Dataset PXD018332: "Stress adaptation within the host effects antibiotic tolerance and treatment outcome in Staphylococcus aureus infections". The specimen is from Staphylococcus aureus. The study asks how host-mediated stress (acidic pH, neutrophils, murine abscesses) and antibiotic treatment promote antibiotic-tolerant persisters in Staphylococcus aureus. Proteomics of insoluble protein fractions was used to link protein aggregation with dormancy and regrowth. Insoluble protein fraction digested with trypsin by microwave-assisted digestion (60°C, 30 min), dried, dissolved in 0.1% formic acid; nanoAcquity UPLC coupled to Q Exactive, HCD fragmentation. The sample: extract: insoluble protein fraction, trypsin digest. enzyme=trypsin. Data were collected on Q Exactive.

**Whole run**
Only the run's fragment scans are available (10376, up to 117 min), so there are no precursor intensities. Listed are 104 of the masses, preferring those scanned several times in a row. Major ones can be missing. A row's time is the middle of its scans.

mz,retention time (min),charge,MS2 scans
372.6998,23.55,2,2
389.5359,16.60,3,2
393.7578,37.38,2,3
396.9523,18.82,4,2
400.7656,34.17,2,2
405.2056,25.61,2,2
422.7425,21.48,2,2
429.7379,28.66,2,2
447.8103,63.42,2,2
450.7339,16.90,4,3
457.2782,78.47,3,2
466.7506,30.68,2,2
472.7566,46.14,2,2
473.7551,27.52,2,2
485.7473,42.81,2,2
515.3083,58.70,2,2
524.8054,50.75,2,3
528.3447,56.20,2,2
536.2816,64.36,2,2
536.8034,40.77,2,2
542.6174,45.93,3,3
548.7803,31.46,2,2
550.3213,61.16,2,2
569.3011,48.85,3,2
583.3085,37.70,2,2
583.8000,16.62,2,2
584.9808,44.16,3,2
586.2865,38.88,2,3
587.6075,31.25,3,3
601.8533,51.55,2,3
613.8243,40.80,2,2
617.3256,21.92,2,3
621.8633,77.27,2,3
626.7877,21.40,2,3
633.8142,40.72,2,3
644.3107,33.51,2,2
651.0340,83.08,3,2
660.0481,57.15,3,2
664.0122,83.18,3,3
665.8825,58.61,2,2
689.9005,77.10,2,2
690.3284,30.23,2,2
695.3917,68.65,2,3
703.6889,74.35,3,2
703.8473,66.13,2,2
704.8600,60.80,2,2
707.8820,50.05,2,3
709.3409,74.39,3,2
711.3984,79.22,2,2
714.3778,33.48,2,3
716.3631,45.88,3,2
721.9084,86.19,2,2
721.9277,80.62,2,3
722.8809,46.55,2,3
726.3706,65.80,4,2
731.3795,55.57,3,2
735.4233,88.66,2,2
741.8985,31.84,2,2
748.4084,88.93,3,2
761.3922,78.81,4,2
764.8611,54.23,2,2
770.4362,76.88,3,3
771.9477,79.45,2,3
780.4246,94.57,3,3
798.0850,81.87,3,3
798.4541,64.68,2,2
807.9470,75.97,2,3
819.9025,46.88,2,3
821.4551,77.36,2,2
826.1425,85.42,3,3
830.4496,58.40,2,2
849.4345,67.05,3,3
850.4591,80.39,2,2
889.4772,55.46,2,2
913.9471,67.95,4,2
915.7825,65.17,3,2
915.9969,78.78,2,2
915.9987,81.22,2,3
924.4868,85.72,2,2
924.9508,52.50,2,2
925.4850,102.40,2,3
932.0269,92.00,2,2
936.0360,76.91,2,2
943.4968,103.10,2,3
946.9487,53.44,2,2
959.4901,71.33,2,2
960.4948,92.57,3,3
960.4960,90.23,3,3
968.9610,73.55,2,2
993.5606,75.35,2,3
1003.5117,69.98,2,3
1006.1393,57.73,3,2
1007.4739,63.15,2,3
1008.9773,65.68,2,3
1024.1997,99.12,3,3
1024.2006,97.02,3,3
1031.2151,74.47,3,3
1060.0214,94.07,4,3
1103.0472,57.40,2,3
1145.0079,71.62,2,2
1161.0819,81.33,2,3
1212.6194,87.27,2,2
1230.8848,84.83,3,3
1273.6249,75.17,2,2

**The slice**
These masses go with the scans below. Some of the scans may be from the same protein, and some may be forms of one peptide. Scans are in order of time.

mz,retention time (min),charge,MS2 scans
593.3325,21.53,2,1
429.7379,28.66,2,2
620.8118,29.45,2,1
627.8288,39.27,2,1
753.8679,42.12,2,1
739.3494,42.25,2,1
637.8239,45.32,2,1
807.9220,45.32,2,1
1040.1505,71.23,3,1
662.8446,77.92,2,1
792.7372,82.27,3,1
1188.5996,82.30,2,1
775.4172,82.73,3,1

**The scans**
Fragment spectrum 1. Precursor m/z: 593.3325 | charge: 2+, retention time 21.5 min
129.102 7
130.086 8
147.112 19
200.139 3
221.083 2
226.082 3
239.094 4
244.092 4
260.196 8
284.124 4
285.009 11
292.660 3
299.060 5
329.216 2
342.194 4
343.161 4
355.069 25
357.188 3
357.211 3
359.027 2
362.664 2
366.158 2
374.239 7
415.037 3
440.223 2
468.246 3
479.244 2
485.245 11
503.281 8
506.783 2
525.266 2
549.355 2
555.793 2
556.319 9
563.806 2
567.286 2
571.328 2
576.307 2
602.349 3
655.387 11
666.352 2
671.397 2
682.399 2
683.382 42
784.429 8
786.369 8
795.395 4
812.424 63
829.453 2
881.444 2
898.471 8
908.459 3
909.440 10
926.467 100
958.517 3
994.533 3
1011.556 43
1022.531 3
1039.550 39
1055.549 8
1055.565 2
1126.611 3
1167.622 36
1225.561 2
Fragment ions: {"147.112": "y1", "260.196": "y2", "374.239": "y3", "503.281": "y4", "602.349": "y5", "958.517": "y8", "357.188": "b3", "485.245": "b4", "292.660": "b5^2", "683.382": "b6", "342.194": "b6^2", "812.424": "b7", "926.467": "b8", "1039.550": "b9", "129.102": "y1-H2O", "130.086": "y1-NH3", "357.211": "y3-NH3", "567.286": "b5-NH3", "666.352": "b6-NH3", "795.395": "b7-NH3", "908.459": "b8-H2O", "909.440": "b8-NH3", "1022.531": "b9-NH3", "655.387": "a6", "784.429": "a7", "898.471": "a8", "1011.556": "a9", "226.082": "int(EN-H2O)", "244.092": "int(EN)", "343.161": "int(VEN)"}
Call: RAEQVVENIK
Estimated confidence: 0.99

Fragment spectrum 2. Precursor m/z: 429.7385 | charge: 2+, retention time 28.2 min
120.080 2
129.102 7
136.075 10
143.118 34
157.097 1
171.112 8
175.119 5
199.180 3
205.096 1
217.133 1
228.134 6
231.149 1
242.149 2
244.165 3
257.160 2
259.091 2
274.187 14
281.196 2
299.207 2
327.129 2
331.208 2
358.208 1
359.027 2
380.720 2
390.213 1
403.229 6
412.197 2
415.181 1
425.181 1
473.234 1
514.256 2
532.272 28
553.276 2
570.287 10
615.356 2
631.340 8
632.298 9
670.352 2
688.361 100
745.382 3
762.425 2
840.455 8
Fragment ions: {"175.119": "y1", "274.187": "y2", "403.229": "y3", "532.272": "y4", "631.340": "y5", "688.361": "y6", "171.112": "b2", "228.134": "b3", "257.160": "y2-NH3", "514.256": "y4-H2O", "670.352": "y6-H2O", "143.118": "a2", "129.102": "int(GV-CO)", "157.097": "int(GV)", "259.091": "int(EE)", "415.181": "int(GVEE)"}
Call: GIGVEEVR
Estimated confidence: 0.99

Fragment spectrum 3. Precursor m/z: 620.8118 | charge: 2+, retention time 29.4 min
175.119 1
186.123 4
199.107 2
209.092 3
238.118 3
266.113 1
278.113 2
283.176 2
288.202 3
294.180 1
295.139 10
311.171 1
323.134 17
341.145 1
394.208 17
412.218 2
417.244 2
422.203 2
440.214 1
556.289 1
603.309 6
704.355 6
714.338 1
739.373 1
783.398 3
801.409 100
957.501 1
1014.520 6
Fragment ions: {"175.119": "y1", "288.202": "y2", "417.244": "y3", "603.309": "y5", "704.355": "y6", "801.409": "y7", "957.501": "y9", "1014.520": "y10", "556.289": "y11^2", "341.145": "b4", "440.214": "b5", "783.398": "y7-H2O", "209.092": "b2-H2O", "266.113": "b3-H2O", "323.134": "b4-H2O", "422.203": "b5-H2O", "199.107": "a2", "412.218": "a5", "311.171": "int(PGGV)"}
Call: EPGGVPTGEEIR
Estimated confidence: 0.99

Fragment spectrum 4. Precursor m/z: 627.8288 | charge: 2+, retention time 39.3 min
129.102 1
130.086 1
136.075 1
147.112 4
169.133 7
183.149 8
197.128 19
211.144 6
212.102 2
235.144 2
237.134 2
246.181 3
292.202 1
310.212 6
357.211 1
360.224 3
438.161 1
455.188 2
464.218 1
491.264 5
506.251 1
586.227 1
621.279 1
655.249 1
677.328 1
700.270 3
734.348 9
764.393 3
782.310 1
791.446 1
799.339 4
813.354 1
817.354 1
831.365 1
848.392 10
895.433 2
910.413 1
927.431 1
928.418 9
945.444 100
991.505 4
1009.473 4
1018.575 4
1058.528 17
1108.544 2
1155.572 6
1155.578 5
Fragment ions: {"147.112": "y1", "246.181": "y2", "360.224": "y3", "491.264": "y4", "677.328": "y6", "734.348": "y7", "848.392": "y8", "945.444": "y9", "1058.528": "y10", "1155.578": "y11", "197.128": "b2", "310.212": "b3", "764.393": "b8", "895.433": "b9", "1009.473": "b10", "1108.544": "b11", "129.102": "y1-H2O", "130.086": "y1-NH3", "831.365": "y8-NH3", "927.431": "y9-H2O", "928.418": "y9-NH3", "464.218": "y9-H2O^2", "292.202": "b3-H2O", "169.133": "a2", "183.149": "int(PL-CO)", "211.144": "int(PL)", "212.102": "int(PN)", "455.188": "int(PNGGE)", "586.227": "int(PNGGEM)"}
Call: VPLPNGGEMNVK
Estimated confidence: 0.99

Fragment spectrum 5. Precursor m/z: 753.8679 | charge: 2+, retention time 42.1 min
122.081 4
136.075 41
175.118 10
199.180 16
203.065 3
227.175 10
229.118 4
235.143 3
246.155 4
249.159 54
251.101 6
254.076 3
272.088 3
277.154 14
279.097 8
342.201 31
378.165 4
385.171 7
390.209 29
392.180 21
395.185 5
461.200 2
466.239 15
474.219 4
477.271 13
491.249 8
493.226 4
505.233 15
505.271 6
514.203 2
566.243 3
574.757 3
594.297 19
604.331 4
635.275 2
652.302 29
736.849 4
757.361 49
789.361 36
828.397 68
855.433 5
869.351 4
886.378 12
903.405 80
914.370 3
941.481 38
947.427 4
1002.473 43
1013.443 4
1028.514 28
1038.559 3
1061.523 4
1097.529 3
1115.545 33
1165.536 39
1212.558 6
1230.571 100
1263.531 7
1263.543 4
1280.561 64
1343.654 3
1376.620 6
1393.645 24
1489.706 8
Fragment ions: {"175.118": "y1", "246.155": "y2", "466.239": "y4", "594.297": "y5", "757.361": "y6", "828.397": "y7", "941.481": "y8", "1028.514": "y9", "1115.545": "y10", "1230.571": "y11", "1343.654": "y12", "277.154": "b2", "392.180": "b3", "566.243": "b5", "1097.529": "y10-H2O", "1212.558": "y11-H2O", "461.200": "b4-H2O", "249.159": "a2", "203.065": "int(DS)", "229.118": "int(ID)", "136.075": "immonium Y"}
Call: YIDSSLAYQGYAR
Estimated confidence: 0.99

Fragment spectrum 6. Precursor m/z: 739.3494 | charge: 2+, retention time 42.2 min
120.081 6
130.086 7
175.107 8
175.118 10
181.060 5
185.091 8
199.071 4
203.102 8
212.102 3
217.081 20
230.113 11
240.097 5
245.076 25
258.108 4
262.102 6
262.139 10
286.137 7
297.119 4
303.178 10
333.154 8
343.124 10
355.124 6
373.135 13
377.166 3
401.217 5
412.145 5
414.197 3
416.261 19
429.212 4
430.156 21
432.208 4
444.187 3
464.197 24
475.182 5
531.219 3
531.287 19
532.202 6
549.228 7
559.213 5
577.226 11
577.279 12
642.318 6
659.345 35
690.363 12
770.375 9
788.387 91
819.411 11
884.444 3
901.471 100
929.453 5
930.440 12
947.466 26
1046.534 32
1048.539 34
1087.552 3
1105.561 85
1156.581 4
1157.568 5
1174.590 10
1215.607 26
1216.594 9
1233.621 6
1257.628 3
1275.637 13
Fragment ions: {"175.118": "y1", "303.178": "y2", "416.261": "y3", "531.287": "y4", "659.345": "y5", "788.387": "y6", "901.471": "y7", "1048.539": "y8", "1105.561": "y9", "1233.621": "y10", "245.076": "b2", "373.135": "b3", "430.156": "b4", "577.226": "b5", "642.318": "y5-NH3", "770.375": "y6-H2O", "884.444": "y7-NH3", "1087.552": "y9-H2O", "1215.607": "y10-H2O", "1216.594": "y10-NH3", "355.124": "b3-H2O", "412.145": "b4-H2O", "559.213": "b5-H2O", "217.081": "a2", "549.228": "a5", "230.113": "int(EQ-CO)", "240.097": "int(EQ-H2O)", "258.108": "int(EQ)", "333.154": "int(QGF)", "120.081": "immonium F"}
Call: DEQGFIEQDIQR
Estimated confidence: 0.99
Apparently also in the isolation window: TTTQVQELISDDK (2+, m/z 739.37): b2 203.102, y2 262.139, y3 377.166, b4 432.208, y4 464.197, y5 577.279, y6 690.363, y7 819.411, y8 947.466, y9 1046.534, y10 1174.590, y11 1275.637

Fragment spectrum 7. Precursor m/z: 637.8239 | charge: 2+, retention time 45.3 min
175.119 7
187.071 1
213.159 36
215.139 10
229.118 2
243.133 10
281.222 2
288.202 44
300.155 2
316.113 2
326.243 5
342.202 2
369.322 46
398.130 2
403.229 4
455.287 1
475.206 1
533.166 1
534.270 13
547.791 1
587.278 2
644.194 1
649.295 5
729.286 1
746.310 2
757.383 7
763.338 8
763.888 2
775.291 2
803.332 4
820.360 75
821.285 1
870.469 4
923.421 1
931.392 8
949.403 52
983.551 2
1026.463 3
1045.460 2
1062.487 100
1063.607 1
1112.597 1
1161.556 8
Fragment ions: {"175.119": "y1", "288.202": "y2", "403.229": "y3", "534.270": "y4", "649.295": "y5", "763.338": "y6", "820.360": "y7", "949.403": "y8", "475.206": "y8^2", "1062.487": "y9", "1161.556": "y10", "213.159": "b2", "326.243": "b3", "455.287": "b4", "746.310": "y6-NH3", "803.332": "y7-NH3", "931.392": "y8-H2O", "1045.460": "y9-NH3", "187.071": "int(EG)", "215.139": "int(LE-CO)", "229.118": "int(DI)", "243.133": "int(LE)", "300.155": "int(LEG)", "342.202": "int(VLE)"}
Call: IVLEGNDMDIR
Estimated confidence: 0.99

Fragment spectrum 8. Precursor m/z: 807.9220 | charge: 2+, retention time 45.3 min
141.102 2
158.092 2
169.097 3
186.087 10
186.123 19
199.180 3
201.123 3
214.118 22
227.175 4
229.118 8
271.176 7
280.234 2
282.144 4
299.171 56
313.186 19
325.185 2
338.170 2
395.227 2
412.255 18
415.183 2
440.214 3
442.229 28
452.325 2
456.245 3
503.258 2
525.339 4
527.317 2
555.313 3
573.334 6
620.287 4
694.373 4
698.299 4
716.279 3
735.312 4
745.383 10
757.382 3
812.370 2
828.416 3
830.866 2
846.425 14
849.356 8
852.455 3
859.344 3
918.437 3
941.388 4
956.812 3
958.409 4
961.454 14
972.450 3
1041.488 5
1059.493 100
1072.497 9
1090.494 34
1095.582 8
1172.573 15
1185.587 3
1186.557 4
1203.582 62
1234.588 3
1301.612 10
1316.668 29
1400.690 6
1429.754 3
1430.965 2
Fragment ions: {"573.334": "y5", "745.383": "y7", "846.425": "y8", "961.454": "y9", "1090.494": "y10", "1203.582": "y11", "1316.668": "y12", "1429.754": "y13", "186.087": "b2", "299.171": "b3", "412.255": "b4", "525.339": "b5", "828.416": "y8-H2O", "1072.497": "y10-H2O", "1186.557": "y11-NH3", "282.144": "b3-NH3", "395.227": "b4-NH3", "158.092": "a2", "271.176": "a3", "199.180": "int(LI-CO)", "227.175": "int(LI)"}
Call: NALIIEDTGDNNVVK
Estimated confidence: 0.99
Apparently also in the isolation window: NVVEIPLNDEEQSK (2+, m/z 807.40): b2 214.118, b3 313.186, b4 442.229, b5 555.313, y5 620.287, y6 735.312, y7 849.356, y9 1059.493, y10 1172.573, y11 1301.612, y12 1400.690

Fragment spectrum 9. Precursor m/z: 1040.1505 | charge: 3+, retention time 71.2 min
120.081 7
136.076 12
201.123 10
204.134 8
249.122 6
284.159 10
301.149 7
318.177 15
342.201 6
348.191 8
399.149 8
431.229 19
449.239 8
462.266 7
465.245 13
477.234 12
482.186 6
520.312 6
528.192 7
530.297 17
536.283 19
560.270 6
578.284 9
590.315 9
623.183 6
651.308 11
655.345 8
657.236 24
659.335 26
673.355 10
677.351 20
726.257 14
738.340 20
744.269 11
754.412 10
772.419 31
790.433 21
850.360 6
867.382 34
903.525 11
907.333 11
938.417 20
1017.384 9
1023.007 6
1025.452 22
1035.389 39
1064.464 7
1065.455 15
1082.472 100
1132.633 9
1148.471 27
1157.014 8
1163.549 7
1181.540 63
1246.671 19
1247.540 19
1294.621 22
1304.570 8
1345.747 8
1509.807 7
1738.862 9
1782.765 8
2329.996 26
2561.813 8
Fragment ions: {"204.134": "y2", "318.177": "y3", "465.245": "y4", "536.283": "y5", "651.308": "y6", "738.340": "y7", "867.382": "y8", "938.417": "y9", "1025.452": "y10", "1082.472": "y11", "1181.540": "y12", "1294.621": "y13", "201.123": "b2", "449.239": "b4", "677.351": "b6", "790.433": "b7", "301.149": "y3-NH3", "850.360": "y8-NH3", "1064.464": "y11-H2O", "1065.455": "y11-NH3", "284.159": "b3-H2O", "431.229": "b4-H2O", "530.297": "b5-H2O", "659.335": "b6-H2O", "772.419": "b7-H2O", "249.122": "int(TF)", "342.201": "int(VEL)", "348.191": "int(VTF)", "399.149": "int(PGDE)", "477.234": "int(TFVE)", "528.192": "int(PGDEE)", "657.236": "int(PGDEEE)", "120.081": "immonium F", "136.076": "immonium Y"}
Call: TVTFVELPGDEEESYQIVGSAESDAFNGK
Estimated confidence: 0.98

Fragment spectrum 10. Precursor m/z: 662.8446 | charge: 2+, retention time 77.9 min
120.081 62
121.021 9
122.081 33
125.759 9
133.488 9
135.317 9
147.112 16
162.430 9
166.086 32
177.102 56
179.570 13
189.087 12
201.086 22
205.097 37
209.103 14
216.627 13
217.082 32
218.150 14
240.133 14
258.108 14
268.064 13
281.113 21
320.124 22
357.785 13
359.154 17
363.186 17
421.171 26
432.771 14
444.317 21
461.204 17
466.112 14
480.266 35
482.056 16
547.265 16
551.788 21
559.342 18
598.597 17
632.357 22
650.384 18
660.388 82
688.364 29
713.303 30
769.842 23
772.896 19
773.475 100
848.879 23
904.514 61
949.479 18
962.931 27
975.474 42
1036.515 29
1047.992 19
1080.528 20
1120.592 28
Fragment ions: {"147.112": "y1", "218.150": "y2", "444.317": "y4", "559.342": "y5", "660.388": "y6", "773.475": "y7", "904.514": "y8", "1120.592": "y10", "205.097": "b2", "320.124": "b3", "421.171": "b4", "551.788": "y10-H2O^2", "177.102": "a2", "189.087": "int(DT-CO)", "217.082": "int(DT)", "461.204": "int(DTMI)", "120.081": "immonium F"}
Call: GFDTMITDILAK
Estimated confidence: 0.99

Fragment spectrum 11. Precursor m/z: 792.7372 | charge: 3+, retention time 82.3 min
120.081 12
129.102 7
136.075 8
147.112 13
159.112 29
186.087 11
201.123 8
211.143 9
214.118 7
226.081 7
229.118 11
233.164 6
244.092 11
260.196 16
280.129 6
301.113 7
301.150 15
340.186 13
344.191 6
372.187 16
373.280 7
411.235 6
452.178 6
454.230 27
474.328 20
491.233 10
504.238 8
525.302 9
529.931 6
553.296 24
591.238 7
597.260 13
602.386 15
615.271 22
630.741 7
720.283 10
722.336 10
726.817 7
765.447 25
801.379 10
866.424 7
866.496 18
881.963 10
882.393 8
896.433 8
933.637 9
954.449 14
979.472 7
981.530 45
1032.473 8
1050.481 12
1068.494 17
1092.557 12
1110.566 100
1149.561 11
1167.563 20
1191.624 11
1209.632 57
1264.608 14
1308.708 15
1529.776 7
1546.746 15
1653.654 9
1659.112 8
Fragment ions: {"147.112": "y1", "260.196": "y2", "373.280": "y3", "474.328": "y4", "602.386": "y5", "765.447": "y6", "866.496": "y7", "981.530": "y8", "1110.566": "y9", "1209.632": "y10", "1308.708": "y11", "301.150": "b3", "372.187": "b4", "615.271": "b6", "954.449": "b9", "1068.494": "b10", "1167.563": "b11", "129.102": "y1-H2O", "1092.557": "y9-H2O", "1191.624": "y10-H2O", "597.260": "b6-H2O", "1050.481": "b10-H2O", "1149.561": "b11-H2O", "159.112": "a2", "344.191": "a4", "186.087": "int(NA)", "201.123": "int(VE-CO)", "211.143": "int(PL)", "214.118": "int(VN)", "229.118": "int(VE)", "244.092": "int(DQ)", "301.113": "int(NAD)", "340.186": "int(PLE)", "454.230": "int(DQPL)", "553.296": "int(PLENV)", "136.075": "immonium Y"}
Call: SVNADQPLENVVEDTYQTIIK
Estimated confidence: 0.99

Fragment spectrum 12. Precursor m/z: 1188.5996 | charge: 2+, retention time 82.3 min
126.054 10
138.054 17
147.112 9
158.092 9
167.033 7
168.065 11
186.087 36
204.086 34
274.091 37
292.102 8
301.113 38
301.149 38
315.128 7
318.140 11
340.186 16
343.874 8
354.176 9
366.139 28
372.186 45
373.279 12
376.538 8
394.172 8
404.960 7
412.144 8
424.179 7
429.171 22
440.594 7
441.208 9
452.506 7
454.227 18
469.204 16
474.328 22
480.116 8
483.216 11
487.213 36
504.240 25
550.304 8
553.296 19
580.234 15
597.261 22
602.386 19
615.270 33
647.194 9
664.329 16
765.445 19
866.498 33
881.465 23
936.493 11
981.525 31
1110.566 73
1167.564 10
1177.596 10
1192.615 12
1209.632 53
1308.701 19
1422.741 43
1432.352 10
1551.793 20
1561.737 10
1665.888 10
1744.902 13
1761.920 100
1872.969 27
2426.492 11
Same neutral mass as scan 11, in a different charge state and at about the same time. Shared peaks include scan 11's y4, y5, y6, y7, y8, y9, y10 and y11.
Fragment ions: {"147.112": "y1", "373.279": "y3", "474.328": "y4", "602.386": "y5", "765.445": "y6", "866.498": "y7", "981.525": "y8", "1110.566": "y9", "1209.632": "y10", "1308.701": "y11", "1422.741": "y12", "1551.793": "y13", "1761.920": "y15", "881.465": "y15^2", "301.149": "b3", "372.186": "b4", "487.213": "b5", "615.270": "b6", "1167.564": "b11", "1192.615": "y10-NH3", "1744.902": "y15-NH3", "1872.969": "y16-NH3", "936.493": "y16-H2O^2", "354.176": "b4-H2O", "469.204": "b5-H2O", "597.261": "b6-H2O", "158.092": "int(NA-CO)", "186.087": "int(NA)", "301.113": "int(NAD)", "315.128": "int(ADQ)", "340.186": "int(PLE)", "429.171": "int(NADQ)", "454.227": "int(DQPL)", "553.296": "int(PLENV)"}
Call: SVNADQPLENVVEDTYQTIIK
Estimated confidence: 0.99

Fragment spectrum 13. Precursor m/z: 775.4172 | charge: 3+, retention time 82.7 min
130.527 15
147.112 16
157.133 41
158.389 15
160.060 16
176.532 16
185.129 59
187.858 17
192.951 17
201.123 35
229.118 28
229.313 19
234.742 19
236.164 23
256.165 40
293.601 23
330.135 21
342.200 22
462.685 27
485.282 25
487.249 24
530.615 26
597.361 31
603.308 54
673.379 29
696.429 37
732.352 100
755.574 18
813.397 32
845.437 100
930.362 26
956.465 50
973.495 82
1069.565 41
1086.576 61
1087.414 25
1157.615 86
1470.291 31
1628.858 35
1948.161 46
Fragment ions: {"147.112": "y1", "603.308": "y5", "732.352": "y6", "845.437": "y7", "973.495": "y8", "487.249": "y8^2", "1086.576": "y9", "1157.615": "y10", "185.129": "b2", "256.165": "b3", "597.361": "b6", "696.429": "b7", "956.465": "y8-NH3", "157.133": "a2", "201.123": "int(VE-CO)", "229.118": "int(VE)", "342.200": "int(VEL)"}
Call: ALAVELVEENVALQIENDNLK
Estimated confidence: 0.50
Competing matches: ALAVELVEENVALQLENDNLK 0.50
The I/L forms fit the peaks equally well.

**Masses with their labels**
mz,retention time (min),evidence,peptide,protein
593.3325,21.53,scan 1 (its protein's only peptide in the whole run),RAEQVVENIK,iolS (rests on one peptide)
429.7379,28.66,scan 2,GIGVEEVR,tmk
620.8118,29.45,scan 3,EPGGVPTGEEIR,tmk
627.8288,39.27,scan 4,VPLPNGGEMNVK,greA
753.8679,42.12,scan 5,YIDSSLAYQGYAR,tmk
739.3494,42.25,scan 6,DEQGFIEQDIQR,greA
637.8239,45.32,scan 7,IVLEGNDMDIR,tmk
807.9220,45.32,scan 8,NALIIEDTGDNNVVK,greA
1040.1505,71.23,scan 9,TVTFVELPGDEEESYQIVGSAESDAFNGK,greA
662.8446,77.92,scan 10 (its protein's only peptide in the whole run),GFDTMITDILAK,ugtP (rests on one peptide)
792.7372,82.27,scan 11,SVNADQPLENVVEDTYQTIIK,tmk
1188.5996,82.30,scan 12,SVNADQPLENVVEDTYQTIIK,tmk
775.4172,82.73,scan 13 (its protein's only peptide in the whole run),ALAVELVEENVALQIENDNLK (I or L uncertain),yabA (rests on one peptide)

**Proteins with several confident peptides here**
- Scans 2, 3, 5, 7, 11 and 12: 5 peptides of Thymidylate kinase (tmk, P65248). These scans cover residues 37-48, 50-60, 93-113 and 180-200 of its 205 residues.
- Scans 4, 6, 8 and 9: 4 peptides of Transcription elongation factor GreA (greA, P64283). These scans cover residues 56-67, 74-88, 92-120 and 142-153 of its 158 residues.